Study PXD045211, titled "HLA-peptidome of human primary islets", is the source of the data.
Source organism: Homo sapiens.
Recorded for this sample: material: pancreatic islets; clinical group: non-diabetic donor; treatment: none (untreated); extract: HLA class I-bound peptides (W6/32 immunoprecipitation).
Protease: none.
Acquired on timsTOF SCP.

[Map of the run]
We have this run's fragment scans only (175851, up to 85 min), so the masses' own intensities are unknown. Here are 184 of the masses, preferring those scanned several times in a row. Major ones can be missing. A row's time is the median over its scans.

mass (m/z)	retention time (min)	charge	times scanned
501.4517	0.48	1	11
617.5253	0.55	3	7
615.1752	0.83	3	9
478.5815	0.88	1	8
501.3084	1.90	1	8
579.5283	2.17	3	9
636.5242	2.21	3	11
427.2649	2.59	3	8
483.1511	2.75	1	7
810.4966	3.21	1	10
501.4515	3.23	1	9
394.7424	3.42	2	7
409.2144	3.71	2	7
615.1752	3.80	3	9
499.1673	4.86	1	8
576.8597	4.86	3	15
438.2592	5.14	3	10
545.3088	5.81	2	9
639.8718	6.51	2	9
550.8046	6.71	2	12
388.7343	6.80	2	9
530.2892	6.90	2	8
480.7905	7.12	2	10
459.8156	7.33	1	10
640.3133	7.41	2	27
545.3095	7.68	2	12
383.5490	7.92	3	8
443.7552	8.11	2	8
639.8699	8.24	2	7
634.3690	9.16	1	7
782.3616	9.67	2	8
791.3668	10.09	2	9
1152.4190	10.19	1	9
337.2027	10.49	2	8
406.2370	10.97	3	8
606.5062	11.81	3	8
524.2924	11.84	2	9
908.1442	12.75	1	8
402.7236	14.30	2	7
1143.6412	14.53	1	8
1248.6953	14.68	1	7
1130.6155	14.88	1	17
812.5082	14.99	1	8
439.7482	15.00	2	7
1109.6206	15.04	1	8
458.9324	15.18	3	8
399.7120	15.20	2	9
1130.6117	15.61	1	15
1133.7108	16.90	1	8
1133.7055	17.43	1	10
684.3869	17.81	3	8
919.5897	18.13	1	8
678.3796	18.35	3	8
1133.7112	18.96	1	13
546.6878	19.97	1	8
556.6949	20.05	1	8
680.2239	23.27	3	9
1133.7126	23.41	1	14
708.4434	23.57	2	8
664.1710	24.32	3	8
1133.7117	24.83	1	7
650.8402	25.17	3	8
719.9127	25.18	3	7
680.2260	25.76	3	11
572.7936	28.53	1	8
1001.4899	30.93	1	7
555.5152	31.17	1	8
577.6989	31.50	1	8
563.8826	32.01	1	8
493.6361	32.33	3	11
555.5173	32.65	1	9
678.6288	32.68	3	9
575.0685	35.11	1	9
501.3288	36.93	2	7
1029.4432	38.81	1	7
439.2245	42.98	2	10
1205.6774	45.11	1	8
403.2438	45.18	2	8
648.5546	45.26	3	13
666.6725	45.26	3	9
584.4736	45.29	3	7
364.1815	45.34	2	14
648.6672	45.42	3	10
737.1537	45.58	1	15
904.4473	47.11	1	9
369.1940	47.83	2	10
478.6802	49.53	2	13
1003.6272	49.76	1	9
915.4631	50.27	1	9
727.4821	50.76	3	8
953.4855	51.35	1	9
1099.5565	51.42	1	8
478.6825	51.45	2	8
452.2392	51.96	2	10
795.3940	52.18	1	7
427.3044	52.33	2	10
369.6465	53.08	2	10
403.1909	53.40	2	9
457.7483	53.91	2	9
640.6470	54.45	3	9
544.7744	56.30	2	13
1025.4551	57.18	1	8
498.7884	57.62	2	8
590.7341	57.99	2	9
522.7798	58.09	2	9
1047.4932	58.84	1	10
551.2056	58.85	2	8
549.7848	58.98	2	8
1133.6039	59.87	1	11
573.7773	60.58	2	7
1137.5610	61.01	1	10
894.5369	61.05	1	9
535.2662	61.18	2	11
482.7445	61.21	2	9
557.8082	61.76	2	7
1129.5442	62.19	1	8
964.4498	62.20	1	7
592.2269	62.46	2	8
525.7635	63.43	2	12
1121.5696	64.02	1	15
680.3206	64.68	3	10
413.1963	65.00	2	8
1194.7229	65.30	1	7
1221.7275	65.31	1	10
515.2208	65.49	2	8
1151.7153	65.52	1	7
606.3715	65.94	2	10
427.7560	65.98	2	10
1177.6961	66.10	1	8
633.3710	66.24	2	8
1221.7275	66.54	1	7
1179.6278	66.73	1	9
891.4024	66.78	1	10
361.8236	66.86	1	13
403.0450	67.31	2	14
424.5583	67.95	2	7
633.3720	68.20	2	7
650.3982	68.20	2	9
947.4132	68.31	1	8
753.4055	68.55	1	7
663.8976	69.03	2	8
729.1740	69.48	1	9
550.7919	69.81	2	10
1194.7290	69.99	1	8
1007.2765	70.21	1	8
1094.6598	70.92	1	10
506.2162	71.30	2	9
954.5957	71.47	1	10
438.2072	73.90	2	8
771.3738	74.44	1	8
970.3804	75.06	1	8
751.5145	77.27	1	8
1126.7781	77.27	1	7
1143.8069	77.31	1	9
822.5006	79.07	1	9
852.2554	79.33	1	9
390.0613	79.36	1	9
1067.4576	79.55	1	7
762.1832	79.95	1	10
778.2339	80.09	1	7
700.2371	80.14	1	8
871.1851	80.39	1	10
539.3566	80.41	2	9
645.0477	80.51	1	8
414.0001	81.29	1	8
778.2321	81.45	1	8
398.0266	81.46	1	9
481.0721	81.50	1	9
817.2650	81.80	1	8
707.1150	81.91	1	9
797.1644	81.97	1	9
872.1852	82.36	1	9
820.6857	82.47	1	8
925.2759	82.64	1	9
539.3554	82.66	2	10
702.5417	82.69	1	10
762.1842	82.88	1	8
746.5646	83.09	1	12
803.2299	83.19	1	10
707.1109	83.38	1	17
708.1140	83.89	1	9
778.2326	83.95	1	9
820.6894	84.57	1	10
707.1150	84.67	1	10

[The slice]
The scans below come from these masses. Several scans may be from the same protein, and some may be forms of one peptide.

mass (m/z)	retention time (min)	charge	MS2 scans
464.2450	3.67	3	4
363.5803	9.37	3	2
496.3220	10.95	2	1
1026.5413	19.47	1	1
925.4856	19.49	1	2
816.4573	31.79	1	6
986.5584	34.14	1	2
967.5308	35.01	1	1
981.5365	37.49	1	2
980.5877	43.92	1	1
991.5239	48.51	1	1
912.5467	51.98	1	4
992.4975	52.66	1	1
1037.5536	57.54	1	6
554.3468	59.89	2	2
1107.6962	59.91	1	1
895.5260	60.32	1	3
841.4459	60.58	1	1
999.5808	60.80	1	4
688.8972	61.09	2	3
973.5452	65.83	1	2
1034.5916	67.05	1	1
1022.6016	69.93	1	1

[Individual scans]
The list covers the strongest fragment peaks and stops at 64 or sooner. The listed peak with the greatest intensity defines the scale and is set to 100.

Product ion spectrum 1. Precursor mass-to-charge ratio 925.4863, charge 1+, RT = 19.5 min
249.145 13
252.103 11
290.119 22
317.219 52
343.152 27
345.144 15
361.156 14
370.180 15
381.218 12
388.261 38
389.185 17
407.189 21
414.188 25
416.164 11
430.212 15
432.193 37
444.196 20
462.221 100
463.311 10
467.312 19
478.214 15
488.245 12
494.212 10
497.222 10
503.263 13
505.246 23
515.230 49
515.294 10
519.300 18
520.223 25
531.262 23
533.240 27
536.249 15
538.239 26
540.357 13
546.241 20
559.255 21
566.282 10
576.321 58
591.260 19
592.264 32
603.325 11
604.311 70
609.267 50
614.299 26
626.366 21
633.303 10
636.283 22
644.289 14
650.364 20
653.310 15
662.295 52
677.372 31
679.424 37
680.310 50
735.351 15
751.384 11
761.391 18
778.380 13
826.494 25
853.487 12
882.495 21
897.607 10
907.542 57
Ranking:
  FTTGMAAVK - 99%
Protein: Unconventional myosin-XVIIIa (MYO18A, Q92614)
Ion assignments: 576.321: y6, 662.295: b7-18, 317.219: y3, 680.310: b7, 609.267: b6, 388.261: y4, 677.372: y7, 538.239: b5, 520.223: b5-18, 290.119: int. TGM, 407.189: b4, 591.260: b6-18, 519.300: y5, 389.185: b4-18, 361.156: int. TGMA

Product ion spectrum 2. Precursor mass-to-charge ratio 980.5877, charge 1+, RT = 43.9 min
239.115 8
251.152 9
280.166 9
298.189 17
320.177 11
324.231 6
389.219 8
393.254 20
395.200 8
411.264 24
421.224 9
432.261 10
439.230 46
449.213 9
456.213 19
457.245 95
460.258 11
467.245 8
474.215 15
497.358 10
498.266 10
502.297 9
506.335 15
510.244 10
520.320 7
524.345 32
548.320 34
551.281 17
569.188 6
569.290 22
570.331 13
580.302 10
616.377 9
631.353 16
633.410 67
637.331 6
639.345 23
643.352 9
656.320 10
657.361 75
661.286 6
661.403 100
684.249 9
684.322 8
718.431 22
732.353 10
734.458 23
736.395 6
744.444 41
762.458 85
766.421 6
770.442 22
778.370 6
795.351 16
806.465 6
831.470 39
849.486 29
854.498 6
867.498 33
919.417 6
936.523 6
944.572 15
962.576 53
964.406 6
Ranking:
  IPISLHTSL - 99%
Protein: Protein PRRC2B (PRRC2B, Q5JSZ5)
Ion assignments: 661.403: b6, 457.245: y4, 762.458: b7, 657.361: y6, 633.410: a6, 962.576: p-18, 439.230: y4-18, 744.444: b7-18, 831.470: b8-18, 548.320: int. PISLH, 867.498: y8, 524.345: b5, 849.486: b8, 411.264: b4, 639.345: y6-18, 734.458: a7, 770.442: y7, 393.254: b4-18, 506.335: b5-18, 570.331: y5, 320.177: y3, 251.152: int. LH, 239.115: int. HT, 324.231: b3

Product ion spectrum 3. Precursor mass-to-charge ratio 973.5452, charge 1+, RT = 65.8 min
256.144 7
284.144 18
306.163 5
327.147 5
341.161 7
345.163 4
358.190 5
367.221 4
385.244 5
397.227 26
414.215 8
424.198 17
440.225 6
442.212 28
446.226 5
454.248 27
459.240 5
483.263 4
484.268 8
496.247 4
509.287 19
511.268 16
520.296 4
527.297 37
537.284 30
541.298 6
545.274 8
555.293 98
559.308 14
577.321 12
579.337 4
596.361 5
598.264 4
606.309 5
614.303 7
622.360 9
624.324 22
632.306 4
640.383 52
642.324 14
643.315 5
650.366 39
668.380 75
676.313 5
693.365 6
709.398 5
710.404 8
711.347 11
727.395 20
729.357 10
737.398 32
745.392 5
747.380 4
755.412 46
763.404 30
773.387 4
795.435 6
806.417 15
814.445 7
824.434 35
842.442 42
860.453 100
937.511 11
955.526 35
Ranking:
  LPWGTLSSL - 99%
Protein: Lysine-specific demethylase 9 (RSBN1, Q5VWQ0) (or a close relative)
Ion assignments: 860.453: y8, 555.293: b5, 668.380: b6, 640.383: a6, 755.412: b7, 842.442: b8, 650.366: b6-18, 527.297: a5, 955.526: p-18, 824.434: b8-18, 737.398: b7-18, 537.284: b5-18, 763.404: y7, 442.212: int. PWGT, 454.248: b4, 397.227: b3, 284.144: int. PW, 642.324: int. PWGTLS, 559.308: y6-18, 577.321: y6, 341.161: int. PWG, 814.445: a8, 256.144: int. PW-28, 306.163: y3, 745.392: y7-18, 520.296: y5

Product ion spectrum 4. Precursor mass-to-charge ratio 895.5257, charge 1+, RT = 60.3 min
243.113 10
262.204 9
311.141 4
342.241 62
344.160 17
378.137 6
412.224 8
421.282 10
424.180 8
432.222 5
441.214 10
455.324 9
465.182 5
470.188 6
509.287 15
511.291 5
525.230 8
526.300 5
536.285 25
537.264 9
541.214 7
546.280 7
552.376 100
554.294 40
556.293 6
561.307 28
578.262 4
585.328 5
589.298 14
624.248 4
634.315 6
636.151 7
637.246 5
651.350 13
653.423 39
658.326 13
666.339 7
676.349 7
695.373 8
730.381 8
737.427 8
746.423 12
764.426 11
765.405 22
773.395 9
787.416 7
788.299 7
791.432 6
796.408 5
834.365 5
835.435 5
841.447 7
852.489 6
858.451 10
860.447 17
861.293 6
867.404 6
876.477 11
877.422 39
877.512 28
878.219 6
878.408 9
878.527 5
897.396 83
Ranking:
  NQTPLPLI - 95%
Protein: Transcription initiation factor TFIID subunit 9 (TAF9, Q16594) (or a close relative)
Ion assignments: 552.376: y5, 342.241: y3, 554.294: b5, 653.423: y6, 877.512: p-18, 536.285: b5-18, 344.160: b3, 651.350: b6, 746.423: b7-18, 764.426: b7, 421.282: int. PLPL, 243.113: b2, 441.214: b4, 537.264: b5-17, 455.324: y4, 424.180: b4-17, 634.315: b6-17, 526.300: a5, 878.527: p-18+i

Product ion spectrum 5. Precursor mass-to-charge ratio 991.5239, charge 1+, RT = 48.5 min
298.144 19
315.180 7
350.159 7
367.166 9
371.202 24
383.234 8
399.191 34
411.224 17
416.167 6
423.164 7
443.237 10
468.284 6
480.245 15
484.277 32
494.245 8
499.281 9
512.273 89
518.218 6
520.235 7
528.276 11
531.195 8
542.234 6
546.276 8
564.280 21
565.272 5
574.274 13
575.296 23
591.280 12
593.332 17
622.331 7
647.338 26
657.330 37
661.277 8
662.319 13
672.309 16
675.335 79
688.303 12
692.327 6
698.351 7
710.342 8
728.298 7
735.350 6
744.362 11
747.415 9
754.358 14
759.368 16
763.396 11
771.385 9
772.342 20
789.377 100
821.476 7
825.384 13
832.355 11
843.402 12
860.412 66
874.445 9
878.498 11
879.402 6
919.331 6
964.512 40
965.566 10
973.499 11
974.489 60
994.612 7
Ranking:
  TPAELYNAI - 98%
Protein: V-type proton ATPase subunit d 1 (ATP6V0D1, P61421)
Ion assignments: 789.377: b7, 512.273: b5, 675.335: b6, 860.412: b8, 974.489: p-17, 657.330: b6-18, 399.191: b4, 484.277: a5, 647.338: a6, 772.342: b7-17, 298.144: int. PAE, 411.224: int. PAEL, 593.332: y5, 480.245: y4, 843.402: b8-17, 973.499: p-18, 520.235: int. ELYN

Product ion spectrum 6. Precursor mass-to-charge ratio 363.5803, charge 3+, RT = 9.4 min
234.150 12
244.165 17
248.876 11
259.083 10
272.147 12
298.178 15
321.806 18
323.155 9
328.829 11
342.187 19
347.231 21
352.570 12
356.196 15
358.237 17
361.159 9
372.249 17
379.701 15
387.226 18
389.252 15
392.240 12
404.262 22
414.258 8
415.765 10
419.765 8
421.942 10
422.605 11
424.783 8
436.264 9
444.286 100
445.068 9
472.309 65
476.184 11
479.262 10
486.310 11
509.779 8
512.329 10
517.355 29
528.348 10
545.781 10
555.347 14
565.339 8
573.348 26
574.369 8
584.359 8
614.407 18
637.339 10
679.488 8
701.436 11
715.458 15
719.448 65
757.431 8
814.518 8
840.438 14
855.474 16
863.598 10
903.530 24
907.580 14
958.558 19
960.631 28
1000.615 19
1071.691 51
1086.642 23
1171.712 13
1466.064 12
Ranking:
  KLKFKPLSK - 99%
Protein: EH domain-binding protein 1 (EHBP1, Q8NDI1)
Ion assignments: 444.286: y4, 472.309: y8-17^2, 719.448: y6, 517.355: b4, 960.631: y8, 347.231: y3, 298.178: int. PLS, 389.252: int. LKF, 555.347: y5-17, 234.150: y2, 701.436: y6-18, 486.310: int. FKPL, 415.765: y7-17^2

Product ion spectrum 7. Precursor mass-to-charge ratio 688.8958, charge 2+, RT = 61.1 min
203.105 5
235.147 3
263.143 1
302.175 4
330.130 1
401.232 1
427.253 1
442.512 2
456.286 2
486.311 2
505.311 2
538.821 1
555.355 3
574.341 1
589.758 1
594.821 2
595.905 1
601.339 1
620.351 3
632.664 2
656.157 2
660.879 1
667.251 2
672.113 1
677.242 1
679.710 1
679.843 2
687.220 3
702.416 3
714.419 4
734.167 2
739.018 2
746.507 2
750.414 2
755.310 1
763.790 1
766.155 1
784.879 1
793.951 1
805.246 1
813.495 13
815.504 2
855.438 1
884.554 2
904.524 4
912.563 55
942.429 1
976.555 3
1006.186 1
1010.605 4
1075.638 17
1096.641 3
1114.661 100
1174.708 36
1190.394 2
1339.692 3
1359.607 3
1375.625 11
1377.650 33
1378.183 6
Ranking:
  YVPLFKDIVVPS - 99%
Protein: Exocyst complex component 3 (EXOC3, O60645)
Ion assignments: 1114.661: y10, 1174.708: b10, 1075.638: b9, 203.105: y2, 302.175: y3, 714.419: int. PLFKDI, 904.524: y8, 235.147: a2, 620.351: b5, 976.555: b8, 1096.641: y10-18, 456.286: int. KDIV, 486.311: int. PLFK, 263.143: b2, 601.339: int. PLFKD, 427.253: int. DIVV

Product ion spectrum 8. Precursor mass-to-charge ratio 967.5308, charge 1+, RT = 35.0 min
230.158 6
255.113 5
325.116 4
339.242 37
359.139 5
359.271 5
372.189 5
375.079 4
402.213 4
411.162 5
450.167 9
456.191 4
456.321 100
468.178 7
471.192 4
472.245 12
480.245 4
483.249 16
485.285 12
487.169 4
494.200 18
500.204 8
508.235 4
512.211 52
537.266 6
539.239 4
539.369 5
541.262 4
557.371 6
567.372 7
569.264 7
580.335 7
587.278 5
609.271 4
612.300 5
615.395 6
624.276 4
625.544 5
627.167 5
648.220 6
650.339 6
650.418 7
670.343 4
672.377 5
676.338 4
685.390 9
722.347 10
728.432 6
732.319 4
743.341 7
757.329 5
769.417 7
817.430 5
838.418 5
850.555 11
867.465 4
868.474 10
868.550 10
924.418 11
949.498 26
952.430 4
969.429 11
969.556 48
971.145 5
Ranking:
  [-17.0265]-QQNGTPLKV - 99%
Protein: Protein PRRC2B (PRRC2B, Q5JSZ5)
Ion assignments: 456.321: y4, 512.211: b5, 339.242: int. PLK, 949.498: p-18, 494.200: b5-18, 722.347: b7, 728.432: y7, 557.371: y5, 539.369: y5-18, 359.271: y3, 411.162: b4, 609.271: b6

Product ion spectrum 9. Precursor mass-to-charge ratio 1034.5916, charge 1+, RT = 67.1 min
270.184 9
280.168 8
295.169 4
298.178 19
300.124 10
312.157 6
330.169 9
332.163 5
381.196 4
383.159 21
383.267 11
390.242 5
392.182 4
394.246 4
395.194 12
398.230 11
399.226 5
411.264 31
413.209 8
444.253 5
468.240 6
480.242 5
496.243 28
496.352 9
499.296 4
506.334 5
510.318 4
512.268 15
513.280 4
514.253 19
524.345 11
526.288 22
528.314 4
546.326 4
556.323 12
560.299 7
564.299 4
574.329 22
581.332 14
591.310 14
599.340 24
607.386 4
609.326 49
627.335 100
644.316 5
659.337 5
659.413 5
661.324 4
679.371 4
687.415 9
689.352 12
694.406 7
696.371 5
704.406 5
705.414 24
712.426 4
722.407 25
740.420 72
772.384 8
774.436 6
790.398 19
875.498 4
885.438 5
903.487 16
Ranking:
  LTDPSLLYL - 99%
Protein: Exocyst complex component 3 (EXOC3, O60645)
Ion assignments: 627.335: b6, 740.420: b7, 609.326: b6-18, 411.264: int. PSLL, 496.243: b5-18, 722.407: b7-18, 705.414: y6, 599.340: a6, 574.329: int. PSLLY, 298.178: int. PSL, 514.253: b5, 903.487: b8, 300.124: int. DPS, 687.415: y6-18, 330.169: b3, 280.168: int. PSL-18, 413.209: int. DPSL, 390.242: y3-18, 712.426: a7, 295.169: y2, 875.498: a8

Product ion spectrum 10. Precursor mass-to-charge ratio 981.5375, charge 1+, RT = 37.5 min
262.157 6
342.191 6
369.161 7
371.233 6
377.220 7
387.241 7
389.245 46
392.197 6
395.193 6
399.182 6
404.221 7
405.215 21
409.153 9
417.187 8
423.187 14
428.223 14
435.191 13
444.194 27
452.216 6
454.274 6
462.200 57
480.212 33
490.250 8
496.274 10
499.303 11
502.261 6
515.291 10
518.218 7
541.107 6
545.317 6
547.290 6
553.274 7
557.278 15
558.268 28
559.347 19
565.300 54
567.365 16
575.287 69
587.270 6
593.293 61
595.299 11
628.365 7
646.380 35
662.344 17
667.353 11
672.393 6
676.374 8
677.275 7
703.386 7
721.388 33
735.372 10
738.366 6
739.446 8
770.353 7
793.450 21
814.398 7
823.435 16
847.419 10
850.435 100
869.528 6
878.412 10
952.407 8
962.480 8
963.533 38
Ranking:
  STFSGIKEL - 99%
Protein: Cohesin subunit SA-2 (STAG2, Q8N3U4)
Ion assignments: 850.435: b8, 575.287: b6-18, 593.293: b6, 462.200: b5-18, 565.300: a6, 389.245: y3, 646.380: y6, 721.388: b7, 480.212: b5, 405.215: int. FSGI, 793.450: y7, 559.347: y5, 423.187: b4, 628.365: y6-18, 703.386: b7-18, 395.193: a4, 452.216: a5, 371.233: y3-18

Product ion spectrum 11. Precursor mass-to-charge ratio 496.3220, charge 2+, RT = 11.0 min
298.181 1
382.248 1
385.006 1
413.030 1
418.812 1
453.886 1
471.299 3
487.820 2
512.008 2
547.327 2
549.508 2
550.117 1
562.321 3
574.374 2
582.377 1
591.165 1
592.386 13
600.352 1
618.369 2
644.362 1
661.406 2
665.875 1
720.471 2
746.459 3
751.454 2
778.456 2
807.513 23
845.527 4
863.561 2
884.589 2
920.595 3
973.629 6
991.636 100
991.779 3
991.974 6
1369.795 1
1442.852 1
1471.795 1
Ranking:
  ALSKAFKVK - 99%
Protein: Hypoxia up-regulated protein 1 (HYOU1, Q9Y4L1)
Ion assignments: 991.636: p, 807.513: y7, 592.386: y5, 845.527: b8, 746.459: b7, 920.595: y8, 471.299: b5, 720.471: y6, 618.369: b6, 382.248: b4-18, 600.352: b6-18

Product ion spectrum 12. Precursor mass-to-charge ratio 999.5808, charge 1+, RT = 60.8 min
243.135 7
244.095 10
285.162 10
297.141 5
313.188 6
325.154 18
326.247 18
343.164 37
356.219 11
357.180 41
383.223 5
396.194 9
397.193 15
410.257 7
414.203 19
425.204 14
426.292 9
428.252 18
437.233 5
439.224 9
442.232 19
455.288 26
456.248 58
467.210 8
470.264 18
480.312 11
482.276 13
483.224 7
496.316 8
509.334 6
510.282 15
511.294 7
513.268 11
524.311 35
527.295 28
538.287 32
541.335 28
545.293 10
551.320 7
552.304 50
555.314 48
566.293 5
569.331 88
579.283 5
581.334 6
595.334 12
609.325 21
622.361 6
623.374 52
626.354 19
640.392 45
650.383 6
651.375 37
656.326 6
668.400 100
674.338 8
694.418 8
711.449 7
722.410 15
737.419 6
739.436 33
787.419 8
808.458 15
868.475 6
Ranking:
  NLDLAVLEL - 60%
  VLEINGIEI - 25%
Different peptides fit this precursor.
Ion assignments under the best match: 456.248: b4, 343.164: b3, 739.436: b7, 527.295: b5, 455.288: y4-18, 609.325: b6-17, 626.354: b6, 428.252: a4, 722.410: b7-17, 356.219: y3-18, 439.224: b4-17, 711.449: a7, 243.135: y2-18, 868.475: b8

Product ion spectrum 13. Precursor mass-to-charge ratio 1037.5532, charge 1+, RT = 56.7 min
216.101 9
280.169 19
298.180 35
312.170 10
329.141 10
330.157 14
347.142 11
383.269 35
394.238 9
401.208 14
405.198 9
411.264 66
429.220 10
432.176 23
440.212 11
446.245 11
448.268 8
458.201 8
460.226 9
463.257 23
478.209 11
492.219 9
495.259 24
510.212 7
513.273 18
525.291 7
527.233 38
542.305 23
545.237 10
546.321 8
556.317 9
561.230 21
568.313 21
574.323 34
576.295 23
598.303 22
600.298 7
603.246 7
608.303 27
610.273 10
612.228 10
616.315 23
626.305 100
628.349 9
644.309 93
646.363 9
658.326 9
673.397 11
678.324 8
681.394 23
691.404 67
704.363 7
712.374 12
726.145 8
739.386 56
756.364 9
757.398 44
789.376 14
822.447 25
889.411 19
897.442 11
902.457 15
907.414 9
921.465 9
Ranking:
  SQMPTVIYV - 99%
Protein: Ligand-dependent nuclear receptor-interacting factor 1 (LRIF1, Q5T3J3)
Ion assignments: 626.305: b6-18, 644.309: b6, 691.404: y6, 411.264: int. PTVI, 739.386: b7-18, 757.398: b7, 527.233: b5-18, 298.180: int. PTV, 574.323: int. PTVIY, 822.447: y7, 616.315: a6, 280.169: int. PTV-18, 902.457: b8-18, 673.397: y6-18, 347.142: b3, 429.220: int. MPTV, 545.237: b5, 394.238: y3, 216.101: b2

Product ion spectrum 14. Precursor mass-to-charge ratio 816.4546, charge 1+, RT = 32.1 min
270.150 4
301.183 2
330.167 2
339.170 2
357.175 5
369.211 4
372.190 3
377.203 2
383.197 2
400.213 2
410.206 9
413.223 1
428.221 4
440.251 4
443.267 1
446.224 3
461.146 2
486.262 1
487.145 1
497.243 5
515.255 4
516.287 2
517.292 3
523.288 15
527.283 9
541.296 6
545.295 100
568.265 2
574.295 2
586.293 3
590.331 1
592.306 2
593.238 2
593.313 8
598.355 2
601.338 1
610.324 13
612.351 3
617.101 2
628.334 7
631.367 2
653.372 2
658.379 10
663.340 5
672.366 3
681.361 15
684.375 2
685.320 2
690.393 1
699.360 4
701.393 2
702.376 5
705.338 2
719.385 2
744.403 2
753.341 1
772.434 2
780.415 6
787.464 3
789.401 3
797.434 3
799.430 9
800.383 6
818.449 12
Ranking:
  ASIPATSAV - 99%
Protein: Transcription initiation factor TFIID subunit 9 (TAF9, Q16594)
Ion assignments: 545.295: y6, 681.361: b8-18, 523.288: b6-18, 610.324: b7-18, 658.379: y7, 527.283: y6-18, 799.430: p-17, 628.334: b7, 541.296: b6, 357.175: int. PATS, 428.221: int. PATSA, 699.360: b8, 440.251: b5, 270.150: int. PAT, 369.211: b4, 377.203: y4

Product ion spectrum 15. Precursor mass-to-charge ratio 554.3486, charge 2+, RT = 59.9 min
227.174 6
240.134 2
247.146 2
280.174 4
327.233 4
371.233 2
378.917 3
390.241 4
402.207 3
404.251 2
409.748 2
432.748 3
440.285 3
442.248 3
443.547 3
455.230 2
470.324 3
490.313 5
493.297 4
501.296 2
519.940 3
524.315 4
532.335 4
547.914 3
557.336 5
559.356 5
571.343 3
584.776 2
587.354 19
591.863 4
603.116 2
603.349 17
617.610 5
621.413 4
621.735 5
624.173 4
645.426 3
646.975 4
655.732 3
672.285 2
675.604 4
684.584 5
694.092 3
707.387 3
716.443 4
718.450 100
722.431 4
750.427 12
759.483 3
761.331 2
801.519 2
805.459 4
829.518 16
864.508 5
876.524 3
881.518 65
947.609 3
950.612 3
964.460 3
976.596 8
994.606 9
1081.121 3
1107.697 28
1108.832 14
Ranking:
  ILYPKTLFL - 99%
Protein: Protein phosphatase 3 catalytic subunit alpha (PPP3CA, Q08209)
Ion assignments: 718.450: y6, 881.518: y7, 1107.697: p, 587.354: int. PKTLF, 829.518: b7, 994.606: y8, 976.596: b8, 227.174: b2, 490.313: int. KTLF, 864.508: y7-17, 493.297: y4, 621.413: y5, 390.241: b3, 716.443: b6, 440.285: int. PKTL, 432.748: y7-17^2, 801.519: a7

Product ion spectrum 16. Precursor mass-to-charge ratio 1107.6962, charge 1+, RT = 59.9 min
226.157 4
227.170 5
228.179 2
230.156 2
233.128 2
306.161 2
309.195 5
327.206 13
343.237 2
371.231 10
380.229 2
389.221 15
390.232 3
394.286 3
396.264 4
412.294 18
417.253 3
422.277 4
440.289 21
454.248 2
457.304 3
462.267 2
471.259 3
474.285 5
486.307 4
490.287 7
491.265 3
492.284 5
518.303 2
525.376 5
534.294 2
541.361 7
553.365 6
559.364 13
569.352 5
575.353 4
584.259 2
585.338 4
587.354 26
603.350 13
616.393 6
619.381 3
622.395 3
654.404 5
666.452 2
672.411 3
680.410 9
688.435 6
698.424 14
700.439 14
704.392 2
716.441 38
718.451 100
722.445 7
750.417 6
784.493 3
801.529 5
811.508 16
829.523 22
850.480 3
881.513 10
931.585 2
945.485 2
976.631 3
The same neutral mass as scan 15, at another charge and at about the same time. The peaks in common include that scan's b2, b3, b6, b7, y6 and y7.
Ranking:
  ILYPKTLFL - 99%
Protein: Protein phosphatase 3 catalytic subunit alpha (PPP3CA, Q08209)
Ion assignments: 718.451: y6, 716.441: b6, 587.354: int. PKTLF, 829.523: b7, 440.289: int. PKTL, 811.508: b7-18, 389.221: int. YPK, 700.439: y6-18, 698.424: b6-18, 327.206: int. PKT, 881.513: y7, 688.435: a6, 309.195: int. PKT-18, 227.170: b2, 801.529: a7, 226.157: int. PK, 390.232: b3, 343.237: int. KTL

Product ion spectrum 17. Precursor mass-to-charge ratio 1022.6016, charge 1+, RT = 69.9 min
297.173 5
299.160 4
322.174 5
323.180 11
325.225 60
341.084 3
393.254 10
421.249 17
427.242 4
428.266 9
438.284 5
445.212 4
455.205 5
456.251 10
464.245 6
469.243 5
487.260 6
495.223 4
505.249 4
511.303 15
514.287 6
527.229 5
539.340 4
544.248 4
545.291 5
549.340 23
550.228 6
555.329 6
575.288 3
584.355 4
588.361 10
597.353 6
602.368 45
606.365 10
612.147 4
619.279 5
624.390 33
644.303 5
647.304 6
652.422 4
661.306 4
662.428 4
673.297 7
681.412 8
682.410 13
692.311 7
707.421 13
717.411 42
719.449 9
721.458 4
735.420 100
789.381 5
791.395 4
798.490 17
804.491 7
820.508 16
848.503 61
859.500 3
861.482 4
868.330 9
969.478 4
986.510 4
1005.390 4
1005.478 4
Ranking:
  [-17.0265]-QIPVKWIGV - 99%
Protein: Adenylosuccinate synthetase isozyme 2 (ADSS2, P30520)
Ion assignments: 735.420: b6, 848.503: b7, 325.225: int. PVK, 602.368: y5, 717.411: b6-18, 624.390: int. PVKWI, 549.340: b5, 798.490: y7, 421.249: b4, 820.508: a7, 511.303: int. PVKW, 707.421: a6, 393.254: a4, 428.266: int. KWI, 681.412: int. PVKWIG, 322.174: b3

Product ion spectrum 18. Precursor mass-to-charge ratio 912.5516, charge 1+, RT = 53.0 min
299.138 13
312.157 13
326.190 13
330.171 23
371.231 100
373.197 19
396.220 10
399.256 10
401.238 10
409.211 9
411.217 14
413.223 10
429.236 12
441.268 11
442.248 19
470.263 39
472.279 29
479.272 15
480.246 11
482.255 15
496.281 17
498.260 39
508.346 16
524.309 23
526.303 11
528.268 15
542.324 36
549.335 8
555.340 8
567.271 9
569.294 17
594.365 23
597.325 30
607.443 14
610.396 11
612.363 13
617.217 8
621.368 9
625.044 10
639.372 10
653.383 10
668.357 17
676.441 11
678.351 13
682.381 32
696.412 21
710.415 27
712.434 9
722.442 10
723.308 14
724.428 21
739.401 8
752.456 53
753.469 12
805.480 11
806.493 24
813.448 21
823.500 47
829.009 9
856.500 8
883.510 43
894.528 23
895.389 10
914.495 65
Ranking:
  ILVDTPLAA - 99%
Protein: V-type proton ATPase subunit d 1 (ATP6V0D1, P61421)
Ion assignments: 371.231: y4, 752.456: b7, 823.500: b8, 542.324: b5, 472.279: y5, 894.528: p-18, 524.309: b5-18, 569.294: y6-18, 668.357: y7-18, 753.469: b7+i, 429.236: int. LVDT, 441.268: b4, 805.480: b8-18, 639.372: b6, 621.368: b6-18

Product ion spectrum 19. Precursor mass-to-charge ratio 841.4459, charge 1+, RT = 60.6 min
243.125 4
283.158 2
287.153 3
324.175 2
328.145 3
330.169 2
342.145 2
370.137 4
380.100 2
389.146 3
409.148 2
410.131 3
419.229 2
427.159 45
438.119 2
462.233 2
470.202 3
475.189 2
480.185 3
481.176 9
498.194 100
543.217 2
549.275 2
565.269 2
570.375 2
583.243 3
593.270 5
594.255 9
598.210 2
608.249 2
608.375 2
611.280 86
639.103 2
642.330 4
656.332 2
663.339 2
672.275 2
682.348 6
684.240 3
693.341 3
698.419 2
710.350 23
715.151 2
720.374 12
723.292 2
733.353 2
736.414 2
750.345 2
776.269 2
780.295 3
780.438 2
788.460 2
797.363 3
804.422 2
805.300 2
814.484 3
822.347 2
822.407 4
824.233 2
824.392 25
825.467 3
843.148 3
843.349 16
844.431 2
Ranking:
  [-17.0265]-QSNGGALVL - 99%
Protein: Lysine-specific demethylase 9 (RSBN1, Q5VWQ0)
Ion assignments: 498.194: b6, 611.280: b7, 427.159: b5, 710.350: b8, 594.255: b7-17, 682.348: a8, 593.270: b7-18, 370.137: b4, 470.202: a6, 410.131: b5-17, 480.185: b6-18, 409.148: b5-18, 342.145: a4

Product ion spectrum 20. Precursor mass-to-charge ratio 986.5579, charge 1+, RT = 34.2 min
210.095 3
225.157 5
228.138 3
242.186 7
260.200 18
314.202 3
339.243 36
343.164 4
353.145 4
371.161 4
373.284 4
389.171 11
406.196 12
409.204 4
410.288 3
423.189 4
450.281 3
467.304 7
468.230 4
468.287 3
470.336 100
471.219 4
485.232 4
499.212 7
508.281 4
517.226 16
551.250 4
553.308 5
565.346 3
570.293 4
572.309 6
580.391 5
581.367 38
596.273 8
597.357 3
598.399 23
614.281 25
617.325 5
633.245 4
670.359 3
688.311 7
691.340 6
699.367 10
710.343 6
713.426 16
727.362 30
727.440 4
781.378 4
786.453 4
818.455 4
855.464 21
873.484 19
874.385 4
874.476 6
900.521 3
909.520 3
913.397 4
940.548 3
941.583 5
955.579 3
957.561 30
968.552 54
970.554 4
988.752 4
Ranking:
  SSVDQPLKI - 99%
Protein: F-actin-capping protein subunit beta (CAPZB, P47756)
Ion assignments: 470.336: y4, 968.552: p-18, 581.367: y5-17, 339.243: int. PLK, 727.362: b7, 614.281: b6, 598.399: y5, 855.464: b8, 260.200: y2, 713.426: y6, 517.226: b5, 389.171: b4, 699.367: a7, 596.273: b6-18, 467.304: int. QPLK, 242.186: y2-18, 499.212: b5-18, 710.343: b7-17, 343.164: int. VDQ, 371.161: b4-18, 373.284: y3

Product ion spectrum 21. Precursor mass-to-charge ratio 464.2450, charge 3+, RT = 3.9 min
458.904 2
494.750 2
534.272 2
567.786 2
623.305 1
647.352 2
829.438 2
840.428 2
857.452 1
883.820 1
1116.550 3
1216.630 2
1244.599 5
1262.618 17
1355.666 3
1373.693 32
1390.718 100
Ranking:
  KQRDSEIMQQK - 99%
Protein: Small EDRK-rich factor 2 (SERF2, P84101)
Ion assignments: 1390.718: p, 1262.618: y10, 1244.599: b10, 1116.550: b9, 534.272: y4, 567.786: y9^2, 840.428: b7-17, 647.352: y5, 494.750: b8^2, 1216.630: a10, 857.452: b7, 623.305: y10-17^2

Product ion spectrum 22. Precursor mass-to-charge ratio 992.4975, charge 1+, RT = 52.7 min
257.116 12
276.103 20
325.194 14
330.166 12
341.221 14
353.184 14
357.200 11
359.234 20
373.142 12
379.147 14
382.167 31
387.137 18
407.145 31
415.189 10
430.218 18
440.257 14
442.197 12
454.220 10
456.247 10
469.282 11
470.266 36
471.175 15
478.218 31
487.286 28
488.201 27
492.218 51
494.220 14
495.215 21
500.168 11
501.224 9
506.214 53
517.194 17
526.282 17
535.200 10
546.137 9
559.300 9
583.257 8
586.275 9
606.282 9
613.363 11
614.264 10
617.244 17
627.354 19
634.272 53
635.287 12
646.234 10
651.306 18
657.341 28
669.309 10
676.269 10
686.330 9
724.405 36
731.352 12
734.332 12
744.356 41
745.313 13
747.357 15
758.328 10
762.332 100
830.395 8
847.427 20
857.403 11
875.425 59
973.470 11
Ranking:
  SMGMVQQLV - 99%
Protein: Hsp70-binding protein 1 (HSPBP1, Q9NZL4)
Ion assignments: 762.332: b7, 875.425: b8, 506.214: b5, 634.272: b6, 470.266: y4-17, 407.145: b4, 478.218: a5, 487.286: y4, 488.201: b5-18, 847.427: a8, 359.234: y3, 276.103: b3, 617.244: b6-17, 379.147: a4, 341.221: y3-18, 745.313: b7-17, 734.332: a7, 469.282: y4-18, 857.403: b8-18, 606.282: a6

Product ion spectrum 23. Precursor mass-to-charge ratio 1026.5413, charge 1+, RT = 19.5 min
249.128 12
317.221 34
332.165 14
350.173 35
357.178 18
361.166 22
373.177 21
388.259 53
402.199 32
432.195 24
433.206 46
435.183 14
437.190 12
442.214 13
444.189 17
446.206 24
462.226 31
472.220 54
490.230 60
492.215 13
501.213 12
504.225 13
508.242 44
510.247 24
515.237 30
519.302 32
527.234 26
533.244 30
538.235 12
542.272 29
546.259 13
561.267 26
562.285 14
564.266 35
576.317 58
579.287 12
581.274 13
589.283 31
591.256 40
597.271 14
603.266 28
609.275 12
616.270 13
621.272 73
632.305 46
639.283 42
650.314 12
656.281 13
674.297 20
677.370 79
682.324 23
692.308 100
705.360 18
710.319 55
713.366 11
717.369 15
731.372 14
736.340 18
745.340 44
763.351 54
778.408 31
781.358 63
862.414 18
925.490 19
Compared with scan 1, this peptide measures about 101.05 Da heavier. The peaks in common include that scan's y3, y4, y5, y6 and y7. Shifted by that mass: scan 1's b4 to 508.242 (b5 here), b5 to 639.283 (b6 here), b6 to 710.319 (b7 here), b7 to 781.358 (b8 here).
Ranking:
  TFTTGMAAVK - 99%
Protein: Unconventional myosin-XVIIIa (MYO18A, Q92614)
Ion assignments: 692.308: b7-18, 677.370: y7, 621.272: b6-18, 781.358: b8, 490.230: b5-18, 576.317: y6, 710.319: b7, 763.351: b8-18, 388.259: y4, 508.242: b5, 639.283: b6, 350.173: b3, 317.221: y3, 519.302: y5, 778.408: y8, 682.324: a7, 925.490: y9, 862.414: b9-18, 249.128: b2

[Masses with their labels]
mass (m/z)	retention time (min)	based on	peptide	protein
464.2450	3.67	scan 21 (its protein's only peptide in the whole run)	KQRDSEIMQQK	SERF2 (rests on one peptide)
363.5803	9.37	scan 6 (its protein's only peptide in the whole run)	KLKFKPLSK	EHBP1 (rests on one peptide)
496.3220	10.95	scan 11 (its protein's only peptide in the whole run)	ALSKAFKVK	HYOU1 (rests on one peptide)
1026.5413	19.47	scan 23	TFTTGMAAVK	MYO18A
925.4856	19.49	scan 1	FTTGMAAVK	MYO18A
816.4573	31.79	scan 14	ASIPATSAV	TAF9
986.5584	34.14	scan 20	SSVDQPLKI	CAPZB
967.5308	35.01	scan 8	[-17.0265]-QQNGTPLKV	PRRC2B
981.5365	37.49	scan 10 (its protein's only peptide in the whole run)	STFSGIKEL	STAG2 (rests on one peptide)
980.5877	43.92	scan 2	IPISLHTSL	PRRC2B
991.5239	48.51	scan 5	TPAELYNAI	ATP6V0D1
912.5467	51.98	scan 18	ILVDTPLAA	ATP6V0D1
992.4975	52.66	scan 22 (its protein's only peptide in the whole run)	SMGMVQQLV	HSPBP1 (rests on one peptide)
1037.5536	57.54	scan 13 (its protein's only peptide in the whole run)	SQMPTVIYV	LRIF1 (rests on one peptide)
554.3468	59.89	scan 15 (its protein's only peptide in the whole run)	ILYPKTLFL	PPP3CA (rests on one peptide)
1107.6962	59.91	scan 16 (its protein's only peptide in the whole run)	ILYPKTLFL	PPP3CA (rests on one peptide)
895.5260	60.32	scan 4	NQTPLPLI	TAF9 (or a close relative)
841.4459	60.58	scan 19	[-17.0265]-QSNGGALVL	RSBN1
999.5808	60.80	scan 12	NLDLAVLEL (uncertain)	-
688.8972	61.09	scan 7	YVPLFKDIVVPS	EXOC3
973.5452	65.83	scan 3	LPWGTLSSL	RSBN1 (or a close relative)
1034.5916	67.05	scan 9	LTDPSLLYL	EXOC3
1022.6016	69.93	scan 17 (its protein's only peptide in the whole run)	[-17.0265]-QIPVKWIGV	ADSS2 (rests on one peptide)

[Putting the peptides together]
- Scans 1 and 23: 2 peptides of Unconventional myosin-XVIIIa (MYO18A, Q92614). These scans cover residues 1008-1017 of its 2054 residues.
- Scans 2 and 8: 2 peptides of Protein PRRC2B (PRRC2B, Q5JSZ5). These scans cover residues 1459-1467 and 1959-1967 of its 2229 residues.
- Scans 3 and 19: 2 peptides of Lysine-specific demethylase 9 (RSBN1, Q5VWQ0). These scans cover residues 365-373 and 508-516 of its 802 residues. 1 of the peptides could also come from a close relative.
- Scans 4 and 14: 2 peptides of Transcription initiation factor TFIID subunit 9 (TAF9, Q16594). These scans cover residues 100-107 and 201-209 of its 264 residues. 1 of the peptides could also come from a close relative.
- Scans 5 and 18: 2 peptides of V-type proton ATPase subunit d 1 (ATP6V0D1, P61421). These scans cover residues 146-162 of its 351 residues.
- Scans 7 and 9: 2 peptides of Exocyst complex component 3 (EXOC3, O60645). These scans cover residues 668-676 and 726-737 of its 745 residues.